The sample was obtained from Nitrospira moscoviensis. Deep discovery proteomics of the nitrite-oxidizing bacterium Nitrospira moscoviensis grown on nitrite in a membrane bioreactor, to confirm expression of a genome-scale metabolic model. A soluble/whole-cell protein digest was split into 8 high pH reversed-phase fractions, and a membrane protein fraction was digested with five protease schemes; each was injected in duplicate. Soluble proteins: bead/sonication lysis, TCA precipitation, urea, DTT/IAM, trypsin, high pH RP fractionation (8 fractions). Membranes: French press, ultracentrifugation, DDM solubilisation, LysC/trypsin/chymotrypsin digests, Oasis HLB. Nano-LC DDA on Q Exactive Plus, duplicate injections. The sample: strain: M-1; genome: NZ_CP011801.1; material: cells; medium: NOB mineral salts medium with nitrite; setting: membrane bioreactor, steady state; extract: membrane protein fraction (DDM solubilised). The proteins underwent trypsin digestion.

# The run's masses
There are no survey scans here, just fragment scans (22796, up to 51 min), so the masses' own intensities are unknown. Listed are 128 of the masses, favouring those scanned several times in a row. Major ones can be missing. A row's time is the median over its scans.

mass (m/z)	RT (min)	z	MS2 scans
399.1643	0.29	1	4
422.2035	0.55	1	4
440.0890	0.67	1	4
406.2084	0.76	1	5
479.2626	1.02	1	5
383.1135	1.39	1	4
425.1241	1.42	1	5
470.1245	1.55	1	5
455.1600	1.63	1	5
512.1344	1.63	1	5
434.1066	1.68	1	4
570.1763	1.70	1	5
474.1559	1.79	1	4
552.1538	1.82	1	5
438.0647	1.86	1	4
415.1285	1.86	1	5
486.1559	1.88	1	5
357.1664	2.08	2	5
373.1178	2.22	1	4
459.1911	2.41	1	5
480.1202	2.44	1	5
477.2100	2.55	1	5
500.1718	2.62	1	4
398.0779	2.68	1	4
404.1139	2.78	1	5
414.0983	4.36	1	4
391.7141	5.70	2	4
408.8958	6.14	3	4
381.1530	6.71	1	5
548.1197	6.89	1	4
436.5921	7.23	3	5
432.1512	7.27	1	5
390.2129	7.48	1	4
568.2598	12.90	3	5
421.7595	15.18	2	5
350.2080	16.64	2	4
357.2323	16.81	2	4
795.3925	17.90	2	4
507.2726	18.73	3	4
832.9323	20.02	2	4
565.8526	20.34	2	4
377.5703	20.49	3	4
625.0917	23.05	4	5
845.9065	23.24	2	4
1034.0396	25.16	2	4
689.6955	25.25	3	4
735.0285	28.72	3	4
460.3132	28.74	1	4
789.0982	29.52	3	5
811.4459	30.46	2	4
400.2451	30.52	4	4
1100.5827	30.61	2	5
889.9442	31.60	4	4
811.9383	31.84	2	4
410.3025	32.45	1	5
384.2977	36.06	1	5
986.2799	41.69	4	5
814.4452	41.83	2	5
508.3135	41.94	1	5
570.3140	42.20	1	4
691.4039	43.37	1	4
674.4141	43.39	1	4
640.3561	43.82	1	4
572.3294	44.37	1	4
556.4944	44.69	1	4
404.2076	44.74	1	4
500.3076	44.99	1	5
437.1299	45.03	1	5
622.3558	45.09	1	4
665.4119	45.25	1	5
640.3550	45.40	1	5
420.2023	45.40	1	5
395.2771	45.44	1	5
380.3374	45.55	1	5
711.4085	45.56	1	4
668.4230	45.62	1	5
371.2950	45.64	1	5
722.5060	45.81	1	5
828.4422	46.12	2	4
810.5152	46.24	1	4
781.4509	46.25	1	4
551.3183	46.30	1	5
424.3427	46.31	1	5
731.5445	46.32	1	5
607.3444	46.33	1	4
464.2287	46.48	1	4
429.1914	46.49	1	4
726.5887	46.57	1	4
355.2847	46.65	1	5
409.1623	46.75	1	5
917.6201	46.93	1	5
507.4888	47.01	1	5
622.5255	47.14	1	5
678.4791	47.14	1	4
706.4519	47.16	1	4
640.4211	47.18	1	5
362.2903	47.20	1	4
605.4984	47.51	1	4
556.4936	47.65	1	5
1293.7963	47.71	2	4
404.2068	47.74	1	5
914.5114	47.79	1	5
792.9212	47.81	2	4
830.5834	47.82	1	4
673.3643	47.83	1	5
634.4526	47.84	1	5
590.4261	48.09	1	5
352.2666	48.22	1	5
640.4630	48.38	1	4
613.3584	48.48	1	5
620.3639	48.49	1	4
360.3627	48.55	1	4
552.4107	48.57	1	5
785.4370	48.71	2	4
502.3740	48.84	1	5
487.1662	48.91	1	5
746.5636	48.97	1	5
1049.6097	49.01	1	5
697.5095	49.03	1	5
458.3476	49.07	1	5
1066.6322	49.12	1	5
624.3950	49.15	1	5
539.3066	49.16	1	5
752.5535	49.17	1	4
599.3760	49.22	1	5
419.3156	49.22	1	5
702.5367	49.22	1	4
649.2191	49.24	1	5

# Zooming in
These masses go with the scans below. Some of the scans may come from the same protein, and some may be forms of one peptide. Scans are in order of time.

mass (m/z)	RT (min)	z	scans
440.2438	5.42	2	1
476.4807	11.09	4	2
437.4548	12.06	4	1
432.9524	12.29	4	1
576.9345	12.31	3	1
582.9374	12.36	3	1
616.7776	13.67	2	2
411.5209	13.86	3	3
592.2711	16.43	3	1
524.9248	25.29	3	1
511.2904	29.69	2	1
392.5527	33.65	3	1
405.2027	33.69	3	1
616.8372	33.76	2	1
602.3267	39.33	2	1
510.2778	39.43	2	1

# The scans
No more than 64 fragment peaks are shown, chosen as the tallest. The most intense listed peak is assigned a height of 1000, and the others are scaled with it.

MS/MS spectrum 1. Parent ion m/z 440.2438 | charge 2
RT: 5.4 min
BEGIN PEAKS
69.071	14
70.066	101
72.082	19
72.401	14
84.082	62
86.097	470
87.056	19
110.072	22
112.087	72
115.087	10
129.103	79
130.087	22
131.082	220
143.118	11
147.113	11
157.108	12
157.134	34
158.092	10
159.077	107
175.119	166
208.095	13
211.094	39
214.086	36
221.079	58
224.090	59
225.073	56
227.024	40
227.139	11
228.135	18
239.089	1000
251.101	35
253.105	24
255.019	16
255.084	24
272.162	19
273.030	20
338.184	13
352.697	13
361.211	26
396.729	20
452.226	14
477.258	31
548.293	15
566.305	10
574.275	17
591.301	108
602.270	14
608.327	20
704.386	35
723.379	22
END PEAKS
Proposed sequence: SAINYRR (0.95)
From: Putative Vitamin B12 transporter BtuB (NITMOv2_1830, A0A0K2GBC1)
Annotated peaks: y1 = 175.12; y4 = 608.33; y5^2 = 361.21; y6^2 = 396.73; b2 = 159.08; b3 = 272.16; y1-H2O = 157.11; y1-NH3 = 158.09; y3-NH3 = 477.26; y4-NH3 = 591.30; y5-NH3 = 704.39; y5-NH3^2 = 352.70; a2 = 131.08; imm L/I = 86.10; imm N = 87.06; imm R-NH3 = 112.09

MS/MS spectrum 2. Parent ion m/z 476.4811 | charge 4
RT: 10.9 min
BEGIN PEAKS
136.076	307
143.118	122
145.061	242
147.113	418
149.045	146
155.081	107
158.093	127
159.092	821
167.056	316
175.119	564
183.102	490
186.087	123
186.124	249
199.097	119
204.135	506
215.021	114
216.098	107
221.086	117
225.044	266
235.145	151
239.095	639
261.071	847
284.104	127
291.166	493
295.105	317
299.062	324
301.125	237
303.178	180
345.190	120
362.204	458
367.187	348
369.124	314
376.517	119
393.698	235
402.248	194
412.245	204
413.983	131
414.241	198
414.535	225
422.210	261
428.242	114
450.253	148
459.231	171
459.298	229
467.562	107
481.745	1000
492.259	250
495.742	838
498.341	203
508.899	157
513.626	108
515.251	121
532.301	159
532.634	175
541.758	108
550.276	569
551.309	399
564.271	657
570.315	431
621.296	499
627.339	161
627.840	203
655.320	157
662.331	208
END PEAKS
Proposed sequence: RGATERDGFHNWNASGK (0.99)
From: Putative Vitamin B12 transporter BtuB (NITMOv2_1830, A0A0K2GBC1)
Annotated peaks: y1 = 147.11; y2 = 204.14; y3 = 291.17; y4 = 362.20; y6 = 662.33; b7^2 = 393.70; b8^2 = 422.21; b9^2 = 495.74; b10^2 = 564.27; b10^3 = 376.52; b11^2 = 621.30; b11^3 = 414.54; y2-H2O = 186.12; internal-ASG = 216.10; imm W = 159.09

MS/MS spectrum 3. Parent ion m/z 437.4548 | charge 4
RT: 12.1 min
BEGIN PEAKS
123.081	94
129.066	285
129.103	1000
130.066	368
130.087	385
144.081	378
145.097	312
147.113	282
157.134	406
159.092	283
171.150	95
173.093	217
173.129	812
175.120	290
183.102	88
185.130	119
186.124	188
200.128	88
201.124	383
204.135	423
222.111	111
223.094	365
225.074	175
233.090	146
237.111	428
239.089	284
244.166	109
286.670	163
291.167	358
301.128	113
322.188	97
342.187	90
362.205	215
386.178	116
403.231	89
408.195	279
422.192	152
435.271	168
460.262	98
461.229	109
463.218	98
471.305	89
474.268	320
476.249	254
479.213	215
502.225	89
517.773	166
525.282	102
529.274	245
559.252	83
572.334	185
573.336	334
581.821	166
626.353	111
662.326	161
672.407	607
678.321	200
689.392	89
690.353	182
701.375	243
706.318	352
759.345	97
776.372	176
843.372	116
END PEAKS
Relative to scan 2, this peptide measures about 156.11 Da lighter. The peaks in common include that scan's y1, y2, y3, y4 and y6.
Proposed sequence: GATERDGFHNWNASGK (0.99)
From: Putative Vitamin B12 transporter BtuB (NITMOv2_1830, A0A0K2GBC1)
Annotated peaks: y1 = 147.11; y2 = 204.14; y3 = 291.17; y4 = 362.21; y5 = 476.25; y6 = 662.33; y7 = 776.37; y13^2 = 759.35; b2 = 129.07; y1-H2O = 129.10; y1-NH3 = 130.09; y2-H2O = 186.12; y4-NH3^2 = 173.09; internal-TERD = 502.23; imm W = 159.09
Another precursor seems to contribute: TVVVAVER [z=2] - y1 = 175.12; b2 = 201.12; y3 = 403.23; y4 = 474.27; y5 = 573.34; y6 = 672.41

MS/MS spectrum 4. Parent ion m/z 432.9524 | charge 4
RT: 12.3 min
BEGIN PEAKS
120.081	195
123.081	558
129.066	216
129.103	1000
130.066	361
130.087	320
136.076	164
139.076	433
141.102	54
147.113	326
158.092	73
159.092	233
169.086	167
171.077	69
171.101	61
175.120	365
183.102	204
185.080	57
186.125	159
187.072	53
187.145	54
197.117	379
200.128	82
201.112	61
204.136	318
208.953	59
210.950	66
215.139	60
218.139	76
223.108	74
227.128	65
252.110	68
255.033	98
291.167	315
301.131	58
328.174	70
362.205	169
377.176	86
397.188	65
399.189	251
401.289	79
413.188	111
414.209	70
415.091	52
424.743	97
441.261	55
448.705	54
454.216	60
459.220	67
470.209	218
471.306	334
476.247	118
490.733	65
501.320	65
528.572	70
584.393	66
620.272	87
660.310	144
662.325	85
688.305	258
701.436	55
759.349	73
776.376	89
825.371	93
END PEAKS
Proposed sequence: GATERD(-18.01)GFHNWNASGK (0.50) or GAT(-18.01)ERDGFHNWNASGK (0.25) or GATE(-18.01)RDGFHNWNASGK (0.10)
Localization is not certain.
From: Putative Vitamin B12 transporter BtuB (NITMOv2_1830, A0A0K2GBC1)
Annotated peaks under the best match: y1 = 147.11; y2 = 204.14; y3 = 291.17; y4 = 362.21; y5 = 476.25; y6 = 662.33; y7 = 776.38; b2 = 129.07; y1-H2O = 129.10; y1-NH3 = 130.09; y2-H2O = 186.13; y5-NH3 = 459.22; y7-NH3 = 759.35; y8-NH3^2 = 448.71; imm F = 120.08; imm W = 159.09

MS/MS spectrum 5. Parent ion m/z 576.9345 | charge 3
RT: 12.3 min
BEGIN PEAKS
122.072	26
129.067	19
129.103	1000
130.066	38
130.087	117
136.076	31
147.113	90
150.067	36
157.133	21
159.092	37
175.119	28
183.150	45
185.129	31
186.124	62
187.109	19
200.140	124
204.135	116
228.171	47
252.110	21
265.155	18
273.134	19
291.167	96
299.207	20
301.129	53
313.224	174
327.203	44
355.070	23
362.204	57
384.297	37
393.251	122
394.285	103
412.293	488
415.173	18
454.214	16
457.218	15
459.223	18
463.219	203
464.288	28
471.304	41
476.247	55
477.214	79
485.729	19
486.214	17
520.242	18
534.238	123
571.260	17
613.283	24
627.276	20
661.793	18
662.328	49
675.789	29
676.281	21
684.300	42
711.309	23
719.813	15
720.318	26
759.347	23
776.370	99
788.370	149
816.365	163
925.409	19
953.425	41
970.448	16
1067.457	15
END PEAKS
Proposed sequence: GATERD(-18.01)GFHNWNASGK (0.40) or GAT(-18.01)ERDGFHNWNASGK (0.35) or GATE(-18.01)RDGFHNWNASGK (0.10)
Localization is not certain.
From: Putative Vitamin B12 transporter BtuB (NITMOv2_1830, A0A0K2GBC1)
Annotated peaks under the best match: y1 = 147.11; y2 = 204.14; y3 = 291.17; y4 = 362.20; y5 = 476.25; y6 = 662.33; y7 = 776.37; y8^2 = 457.22; b2 = 129.07; b8 = 816.37; b9 = 953.43; b9^2 = 477.21; b10^2 = 534.24; b11^2 = 627.28; b12^2 = 684.30; b13^2 = 719.81; y1-H2O = 129.10; y1-NH3 = 130.09; y2-H2O = 186.12; y2-NH3 = 187.11; y5-NH3 = 459.22; y7-NH3 = 759.35; b12-NH3^2 = 675.79; b13-NH3^2 = 711.31; a8 = 788.37; prec-NH3^3 = 571.26; internal-NWN = 415.17; internal-NWNA = 486.21; imm W = 159.09; b13^2 iso1 = 720.32

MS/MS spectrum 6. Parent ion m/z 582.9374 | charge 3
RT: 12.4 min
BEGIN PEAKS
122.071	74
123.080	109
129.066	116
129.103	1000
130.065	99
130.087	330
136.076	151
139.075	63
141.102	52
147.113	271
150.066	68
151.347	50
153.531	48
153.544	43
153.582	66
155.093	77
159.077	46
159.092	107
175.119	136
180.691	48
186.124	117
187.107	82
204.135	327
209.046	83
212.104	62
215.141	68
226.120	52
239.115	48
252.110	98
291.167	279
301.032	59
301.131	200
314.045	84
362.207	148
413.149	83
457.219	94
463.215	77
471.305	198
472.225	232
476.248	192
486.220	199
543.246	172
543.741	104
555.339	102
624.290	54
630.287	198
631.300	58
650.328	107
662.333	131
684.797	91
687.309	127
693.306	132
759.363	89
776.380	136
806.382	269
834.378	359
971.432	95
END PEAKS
Same neutral mass as scan 3, at another charge and at about the same time. The peaks in common include that scan's b2, y1, y2, y3, y4, y5, y6 and y7.
Proposed sequence: GATERDGFHNWNASGK (0.99)
From: Putative Vitamin B12 transporter BtuB (NITMOv2_1830, A0A0K2GBC1)
Annotated peaks: y1 = 147.11; y2 = 204.14; y3 = 291.17; y4 = 362.21; y5 = 476.25; y6 = 662.33; y7 = 776.38; y8^2 = 457.22; b2 = 129.07; b6 = 630.29; b7 = 687.31; b8 = 834.38; b9 = 971.43; b9^2 = 486.22; b10^2 = 543.25; b12^2 = 693.31; y1-H2O = 129.10; y1-NH3 = 130.09; y2-H2O = 186.12; y2-NH3 = 187.11; b3-H2O = 212.10; b12-NH3^2 = 684.80; a8 = 806.38; internal-AS = 159.08; internal-HN = 252.11; internal-NW = 301.13; imm W = 159.09

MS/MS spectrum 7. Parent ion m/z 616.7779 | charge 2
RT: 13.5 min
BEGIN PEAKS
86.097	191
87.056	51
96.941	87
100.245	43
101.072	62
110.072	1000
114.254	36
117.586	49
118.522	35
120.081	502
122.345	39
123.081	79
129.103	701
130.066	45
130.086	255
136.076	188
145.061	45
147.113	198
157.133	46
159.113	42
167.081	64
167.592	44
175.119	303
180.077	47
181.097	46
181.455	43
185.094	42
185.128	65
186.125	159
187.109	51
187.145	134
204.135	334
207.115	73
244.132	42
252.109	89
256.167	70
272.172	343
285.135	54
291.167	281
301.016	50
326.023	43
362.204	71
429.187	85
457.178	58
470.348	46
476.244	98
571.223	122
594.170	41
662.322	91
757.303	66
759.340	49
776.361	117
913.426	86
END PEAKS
Relative to scan 3, this peptide measures about 514.25 Da lighter. The peaks in common include scan 3's y1, y2, y3, y4, y5, y6 and y7.
Proposed sequence: DGFHNWNASGK (0.99)
From: Putative Vitamin B12 transporter BtuB (NITMOv2_1830, A0A0K2GBC1)
Annotated peaks: y1 = 147.11; y2 = 204.14; y3 = 291.17; y4 = 362.20; y5 = 476.24; y6 = 662.32; y7 = 776.36; y8 = 913.43; b4 = 457.18; b5 = 571.22; b6 = 757.30; y1-H2O = 129.10; y1-NH3 = 130.09; y2-H2O = 186.13; y2-NH3 = 187.11; y7-NH3 = 759.34; a2 = 145.06; a4 = 429.19; internal-HN = 252.11; internal-FH = 285.14; imm N = 87.06; imm H = 110.07; imm F = 120.08

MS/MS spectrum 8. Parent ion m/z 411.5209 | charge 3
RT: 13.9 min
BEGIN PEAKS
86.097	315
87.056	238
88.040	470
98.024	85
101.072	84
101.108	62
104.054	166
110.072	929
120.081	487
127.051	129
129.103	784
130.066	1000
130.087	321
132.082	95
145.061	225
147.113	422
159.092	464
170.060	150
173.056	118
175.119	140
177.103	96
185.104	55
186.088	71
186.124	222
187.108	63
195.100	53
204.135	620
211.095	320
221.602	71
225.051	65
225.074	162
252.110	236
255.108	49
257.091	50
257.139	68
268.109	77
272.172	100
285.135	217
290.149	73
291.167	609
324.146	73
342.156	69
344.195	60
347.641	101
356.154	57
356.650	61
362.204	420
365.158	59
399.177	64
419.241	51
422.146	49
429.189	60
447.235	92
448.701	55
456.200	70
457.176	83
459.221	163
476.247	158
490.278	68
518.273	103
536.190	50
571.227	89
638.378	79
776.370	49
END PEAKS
The same neutral mass as scan 7, at another charge and at about the same time. The peaks in common include scan 7's b5, y1, y2, y3, y4, y5 and y7.
Proposed sequence: DGFHNWNASGK (0.99)
From: Putative Vitamin B12 transporter BtuB (NITMOv2_1830, A0A0K2GBC1)
Annotated peaks: y1 = 147.11; y2 = 204.14; y3 = 291.17; y4 = 362.20; y5 = 476.25; y7 = 776.37; b2 = 173.06; b5 = 571.23; y1-H2O = 129.10; y1-NH3 = 130.09; y2-H2O = 186.12; y2-NH3 = 187.11; y4-H2O = 344.20; y5-NH3 = 459.22; y8-NH3^2 = 448.70; a1 = 88.04; a2 = 145.06; internal-NA = 186.09; internal-HN = 252.11; internal-FH-CO = 257.14; internal-FH = 285.14; internal-GFH = 342.16; internal-FHN = 399.18; internal-GFHN = 456.20; imm N = 87.06; imm K = 101.11; imm H = 110.07; imm F = 120.08; imm W = 159.09

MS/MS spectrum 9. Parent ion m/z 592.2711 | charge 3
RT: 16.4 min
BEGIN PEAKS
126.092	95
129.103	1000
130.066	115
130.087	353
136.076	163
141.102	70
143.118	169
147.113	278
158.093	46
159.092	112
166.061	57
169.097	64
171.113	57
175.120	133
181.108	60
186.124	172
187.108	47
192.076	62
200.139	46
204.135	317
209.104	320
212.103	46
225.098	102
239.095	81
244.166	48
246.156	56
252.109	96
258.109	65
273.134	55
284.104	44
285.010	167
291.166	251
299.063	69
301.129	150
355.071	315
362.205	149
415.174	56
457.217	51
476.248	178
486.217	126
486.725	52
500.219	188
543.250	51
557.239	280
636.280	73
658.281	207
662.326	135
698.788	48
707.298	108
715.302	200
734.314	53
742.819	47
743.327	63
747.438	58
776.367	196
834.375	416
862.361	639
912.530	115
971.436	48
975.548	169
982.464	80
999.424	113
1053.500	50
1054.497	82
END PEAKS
Against scan 6, the neutral mass is about 28.00 Da heavier. Recurring here: that scan's y1, y2, y3, y4, y5, y6, y7 and y8^2. Moved by the same mass, divided by the ion's charge: that scan's b6 to 658.28, b7 to 715.30, b8 to 862.36, b9 to 999.42, b9^2 to 500.22.
Proposed sequence: (+27.99)-GATERDGFHNWNASGK (0.85)
From: Putative Vitamin B12 transporter BtuB (NITMOv2_1830, A0A0K2GBC1)
Annotated peaks: y1 = 147.11; y2 = 204.14; y3 = 291.17; y4 = 362.21; y5 = 476.25; y6 = 662.33; y7 = 776.37; y8^2 = 457.22; b3 = 258.11; b5 = 543.25; b6 = 658.28; b7 = 715.30; b8 = 862.36; b9 = 999.42; b9^2 = 500.22; b10^2 = 557.24; b12^2 = 707.30; b13^2 = 742.82; y1-H2O = 129.10; y1-NH3 = 130.09; y2-H2O = 186.12; y2-NH3 = 187.11; b12-NH3^2 = 698.79; b13-NH3^2 = 734.31; a8 = 834.38; a9 = 971.44; internal-HN = 252.11; internal-NW-CO = 273.13; internal-NW = 301.13; internal-NWN = 415.17; imm W = 159.09; b13^2 iso1 = 743.33

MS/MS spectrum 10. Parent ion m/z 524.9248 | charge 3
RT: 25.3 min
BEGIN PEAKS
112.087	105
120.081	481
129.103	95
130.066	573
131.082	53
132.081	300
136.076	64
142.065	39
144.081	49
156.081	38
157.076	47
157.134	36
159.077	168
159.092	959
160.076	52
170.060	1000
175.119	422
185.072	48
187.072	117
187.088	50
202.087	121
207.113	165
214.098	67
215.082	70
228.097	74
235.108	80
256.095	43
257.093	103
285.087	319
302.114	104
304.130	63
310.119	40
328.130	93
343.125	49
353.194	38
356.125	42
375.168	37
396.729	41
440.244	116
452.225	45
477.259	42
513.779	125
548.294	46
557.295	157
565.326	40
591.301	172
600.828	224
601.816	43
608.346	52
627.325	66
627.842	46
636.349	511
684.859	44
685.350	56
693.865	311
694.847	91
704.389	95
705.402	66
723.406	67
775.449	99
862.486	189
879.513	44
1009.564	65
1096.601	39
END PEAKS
Proposed sequence: WDASSFSAINYRR (0.99)
From: Putative Vitamin B12 transporter BtuB (NITMOv2_1830, A0A0K2GBC1)
Annotated peaks: y1 = 175.12; y6^2 = 396.73; y7^2 = 440.24; y8^2 = 513.78; y9^2 = 557.30; b2 = 302.11; y3-NH3 = 477.26; y4-NH3 = 591.30; y5-NH3 = 704.39; y9-H2O^2 = 548.29; y11-H2O^2 = 627.33; imm R-NH3 = 112.09; imm F = 120.08; imm Y = 136.08; imm W = 159.09

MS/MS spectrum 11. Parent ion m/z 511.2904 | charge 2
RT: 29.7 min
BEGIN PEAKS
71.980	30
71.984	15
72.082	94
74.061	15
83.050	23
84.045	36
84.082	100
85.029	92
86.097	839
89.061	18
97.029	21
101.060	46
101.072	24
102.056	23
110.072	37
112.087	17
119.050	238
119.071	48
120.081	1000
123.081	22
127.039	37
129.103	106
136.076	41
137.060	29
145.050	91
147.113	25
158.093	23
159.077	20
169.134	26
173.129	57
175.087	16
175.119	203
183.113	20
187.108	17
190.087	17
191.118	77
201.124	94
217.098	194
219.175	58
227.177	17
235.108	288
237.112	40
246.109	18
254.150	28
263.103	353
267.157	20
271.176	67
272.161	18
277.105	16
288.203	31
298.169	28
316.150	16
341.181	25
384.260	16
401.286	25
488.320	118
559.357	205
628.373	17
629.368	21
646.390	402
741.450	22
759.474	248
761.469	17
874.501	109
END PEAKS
Proposed sequence: FDLSASLLR (0.99)
From: Putative Vitamin B12 transporter BtuB (NITMOv2_1830, A0A0K2GBC1)
Annotated peaks: y1 = 175.12; y2 = 288.20; y3 = 401.29; y4 = 488.32; y5 = 559.36; y6 = 646.39; y7 = 759.47; y8 = 874.50; b2 = 263.10; y1-NH3 = 158.09; y2-NH3 = 271.18; y3-NH3 = 384.26; y6-H2O = 628.37; y6-NH3 = 629.37; a2 = 235.11; internal-SA = 159.08; internal-LS-CO = 173.13; internal-LS-H2O = 183.11; internal-LS = 201.12; internal-LL = 227.18; internal-SAS = 246.11; internal-LSA-H2O = 254.15; internal-LSA = 272.16; internal-DLS = 316.15; imm L/I = 86.10; imm R-NH3 = 112.09; imm F = 120.08

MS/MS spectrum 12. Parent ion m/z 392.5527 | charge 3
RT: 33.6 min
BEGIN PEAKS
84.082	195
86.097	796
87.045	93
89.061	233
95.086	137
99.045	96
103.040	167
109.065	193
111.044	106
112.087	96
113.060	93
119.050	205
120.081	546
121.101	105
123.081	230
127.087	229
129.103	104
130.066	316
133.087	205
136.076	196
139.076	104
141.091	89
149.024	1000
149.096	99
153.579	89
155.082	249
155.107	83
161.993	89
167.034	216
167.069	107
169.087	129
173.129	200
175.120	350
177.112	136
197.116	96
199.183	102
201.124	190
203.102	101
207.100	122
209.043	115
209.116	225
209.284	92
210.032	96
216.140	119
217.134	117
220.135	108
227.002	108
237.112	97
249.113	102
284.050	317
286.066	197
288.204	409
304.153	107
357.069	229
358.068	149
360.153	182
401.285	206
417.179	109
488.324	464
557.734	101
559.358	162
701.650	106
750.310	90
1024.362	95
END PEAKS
Relative to scan 11, this peptide measures about 154.07 Da heavier. Recurring here: that scan's y1, y2, y3, y4 and y5. Moved by the same mass: that scan's b2 to 417.18 (b4 here).
Proposed sequence: GPFDLSASLLR (0.99)
From: Putative Vitamin B12 transporter BtuB (NITMOv2_1830, A0A0K2GBC1)
Annotated peaks: y1 = 175.12; y2 = 288.20; y3 = 401.29; y4 = 488.32; y5 = 559.36; b2 = 155.08; b4 = 417.18; a2 = 127.09; imm L/I = 86.10; imm R-NH3 = 112.09; imm F = 120.08

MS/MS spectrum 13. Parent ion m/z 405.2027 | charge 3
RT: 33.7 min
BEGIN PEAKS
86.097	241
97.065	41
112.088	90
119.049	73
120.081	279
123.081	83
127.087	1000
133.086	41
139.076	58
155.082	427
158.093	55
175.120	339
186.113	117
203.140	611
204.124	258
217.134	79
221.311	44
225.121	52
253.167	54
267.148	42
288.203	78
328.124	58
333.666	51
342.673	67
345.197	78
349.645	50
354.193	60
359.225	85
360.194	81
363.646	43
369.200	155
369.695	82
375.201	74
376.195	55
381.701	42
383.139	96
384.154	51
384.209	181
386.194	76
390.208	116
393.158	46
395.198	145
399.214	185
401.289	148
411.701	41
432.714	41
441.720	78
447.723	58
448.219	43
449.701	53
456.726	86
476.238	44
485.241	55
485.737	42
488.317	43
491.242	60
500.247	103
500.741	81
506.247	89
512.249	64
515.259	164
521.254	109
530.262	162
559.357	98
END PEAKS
Proposed sequence: unassigned

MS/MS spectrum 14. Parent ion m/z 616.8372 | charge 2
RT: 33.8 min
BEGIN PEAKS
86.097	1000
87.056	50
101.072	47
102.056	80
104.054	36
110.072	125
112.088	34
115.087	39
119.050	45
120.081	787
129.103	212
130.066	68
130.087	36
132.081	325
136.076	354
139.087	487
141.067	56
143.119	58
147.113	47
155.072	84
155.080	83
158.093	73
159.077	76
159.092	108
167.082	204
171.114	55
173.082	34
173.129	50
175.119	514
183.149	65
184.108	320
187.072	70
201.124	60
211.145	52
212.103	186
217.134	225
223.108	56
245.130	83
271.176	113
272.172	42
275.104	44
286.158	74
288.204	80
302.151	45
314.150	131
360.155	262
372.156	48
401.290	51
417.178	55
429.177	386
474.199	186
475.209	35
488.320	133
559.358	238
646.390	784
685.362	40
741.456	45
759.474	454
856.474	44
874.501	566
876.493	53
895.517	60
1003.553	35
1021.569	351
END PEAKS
Compared with scan 12, the neutral mass is about 57.02 Da heavier. The peaks in common include that scan's y1, y2, y3, y4 and y5. Shifted by that mass: that scan's b2 to 212.10, b4 to 474.20.
Proposed sequence: (+57.02)-GPFDLSASLLR (0.70)
From: Putative Vitamin B12 transporter BtuB (NITMOv2_1830, A0A0K2GBC1), if the peptide is right
Annotated peaks: y1 = 175.12; y2 = 288.20; y3 = 401.29; y4 = 488.32; y5 = 559.36; y6 = 646.39; y7 = 759.47; y8 = 874.50; y9 = 1021.57; b2 = 212.10; b4 = 474.20; y1-NH3 = 158.09; y2-NH3 = 271.18; y7-H2O = 741.46; y9-H2O = 1003.55; a1 = 87.06; a2 = 184.11; internal-SA-H2O = 141.07; internal-SA = 159.08; internal-LS-CO = 173.13; internal-LS = 201.12; internal-PF-CO = 217.13; internal-PF = 245.13; internal-PFD = 360.16; imm L/I = 86.10; imm R-NH3 = 112.09; imm F = 120.08

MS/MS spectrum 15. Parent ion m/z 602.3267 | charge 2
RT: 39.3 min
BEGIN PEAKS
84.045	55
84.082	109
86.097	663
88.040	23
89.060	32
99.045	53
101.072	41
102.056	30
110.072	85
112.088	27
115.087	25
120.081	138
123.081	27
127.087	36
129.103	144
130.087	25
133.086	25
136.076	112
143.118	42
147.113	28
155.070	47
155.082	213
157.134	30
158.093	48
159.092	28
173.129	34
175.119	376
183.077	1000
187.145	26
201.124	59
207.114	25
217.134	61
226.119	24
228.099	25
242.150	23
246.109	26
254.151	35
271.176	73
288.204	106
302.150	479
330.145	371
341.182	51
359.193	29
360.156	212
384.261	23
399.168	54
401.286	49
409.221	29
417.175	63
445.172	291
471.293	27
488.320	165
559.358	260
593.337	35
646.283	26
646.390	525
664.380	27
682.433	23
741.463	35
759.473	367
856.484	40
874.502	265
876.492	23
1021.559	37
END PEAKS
Relative to scan 12, this peptide measures about 28.00 Da heavier. Recurring here: that scan's y1, y2, y3, y4 and y5. Shifted by that mass: scan 12's b4 to 445.17.
Proposed sequence: (+27.99)-GPFDLSASLLR (0.90)
From: Putative Vitamin B12 transporter BtuB (NITMOv2_1830, A0A0K2GBC1)
Annotated peaks: y1 = 175.12; y2 = 288.20; y3 = 401.29; y4 = 488.32; y5 = 559.36; y6 = 646.39; y7 = 759.47; y8 = 874.50; b2 = 183.08; b3 = 330.15; b4 = 445.17; y1-NH3 = 158.09; y2-NH3 = 271.18; y3-NH3 = 384.26; y4-NH3 = 471.29; y7-H2O = 741.46; y8-H2O = 856.48; a2 = 155.08; a3 = 302.15; a4 = 417.18; internal-LS-CO = 173.13; internal-LS = 201.12; internal-SAS-H2O = 228.10; internal-SAS = 246.11; internal-LSAS = 359.19; internal-PFD = 360.16; imm L/I = 86.10; imm D = 88.04; imm R-NH3 = 112.09; imm F = 120.08

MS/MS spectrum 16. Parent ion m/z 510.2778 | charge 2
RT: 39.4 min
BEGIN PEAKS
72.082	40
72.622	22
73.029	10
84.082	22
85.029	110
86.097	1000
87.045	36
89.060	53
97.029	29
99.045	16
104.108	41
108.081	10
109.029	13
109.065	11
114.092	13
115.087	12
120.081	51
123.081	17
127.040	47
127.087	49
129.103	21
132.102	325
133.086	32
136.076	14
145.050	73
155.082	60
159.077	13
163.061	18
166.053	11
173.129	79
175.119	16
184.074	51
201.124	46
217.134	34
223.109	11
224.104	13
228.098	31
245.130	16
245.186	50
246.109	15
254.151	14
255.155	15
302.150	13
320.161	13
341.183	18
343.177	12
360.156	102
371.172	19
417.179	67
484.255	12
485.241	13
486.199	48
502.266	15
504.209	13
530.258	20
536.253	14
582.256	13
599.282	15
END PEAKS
Compared with scan 12, the neutral mass is about 156.10 Da lighter. Recurring here: that scan's b2 and b4. Shifted by that mass: scan 12's y3 to 245.19 (y2 here).
Proposed sequence: GPFDLSASLL (0.99)
From: Putative Vitamin B12 transporter BtuB (NITMOv2_1830, A0A0K2GBC1)
Annotated peaks: y1 = 132.10; y2 = 245.19; b2 = 155.08; b3 = 302.15; b4 = 417.18; b5 = 530.26; y1-H2O = 114.09; b6-H2O = 599.28; a2 = 127.09; a5 = 502.27; internal-SA = 159.08; internal-LS-CO = 173.13; internal-LS = 201.12; internal-PF-CO = 217.13; internal-SAS-H2O = 228.10; internal-PF = 245.13; internal-SAS = 246.11; internal-PFD = 360.16; imm L/I = 86.10; imm F = 120.08

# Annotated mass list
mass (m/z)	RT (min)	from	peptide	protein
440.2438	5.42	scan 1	SAINYRR	Putative Vitamin B12 transporter BtuB (A0A0K2GBC1)
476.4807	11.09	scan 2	RGATERDGFHNWNASGK	Putative Vitamin B12 transporter BtuB (A0A0K2GBC1)
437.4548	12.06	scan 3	GATERDGFHNWNASGK	Putative Vitamin B12 transporter BtuB (A0A0K2GBC1)
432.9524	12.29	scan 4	GATERD(-18.01)GFHNWNASGK (site uncertain)	Putative Vitamin B12 transporter BtuB (A0A0K2GBC1)
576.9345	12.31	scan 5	GATERD(-18.01)GFHNWNASGK (site uncertain)	Putative Vitamin B12 transporter BtuB (A0A0K2GBC1)
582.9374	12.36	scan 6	GATERDGFHNWNASGK	Putative Vitamin B12 transporter BtuB (A0A0K2GBC1)
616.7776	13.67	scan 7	DGFHNWNASGK	Putative Vitamin B12 transporter BtuB (A0A0K2GBC1)
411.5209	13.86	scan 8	DGFHNWNASGK	Putative Vitamin B12 transporter BtuB (A0A0K2GBC1)
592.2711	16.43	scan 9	(+27.99)-GATERDGFHNWNASGK	Putative Vitamin B12 transporter BtuB (A0A0K2GBC1)
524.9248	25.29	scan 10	WDASSFSAINYRR	Putative Vitamin B12 transporter BtuB (A0A0K2GBC1)
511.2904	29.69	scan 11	FDLSASLLR	Putative Vitamin B12 transporter BtuB (A0A0K2GBC1)
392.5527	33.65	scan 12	GPFDLSASLLR	Putative Vitamin B12 transporter BtuB (A0A0K2GBC1)
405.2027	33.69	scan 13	unknown	-
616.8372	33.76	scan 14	(+57.02)-GPFDLSASLLR (uncertain)	Putative Vitamin B12 transporter BtuB (A0A0K2GBC1), if the peptide is right
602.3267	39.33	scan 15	(+27.99)-GPFDLSASLLR	Putative Vitamin B12 transporter BtuB (A0A0K2GBC1)
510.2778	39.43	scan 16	GPFDLSASLL	Putative Vitamin B12 transporter BtuB (A0A0K2GBC1)

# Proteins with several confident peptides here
- Scans 1, 2, 3, 4, 5, 6, 7, 8, 9, 10, 11, 12, 15 and 16: 8 peptides of Putative Vitamin B12 transporter BtuB (NITMOv2_1830, A0A0K2GBC1). These scans cover residues 198-237 of its 674 residues. Scan 14 may belong here too.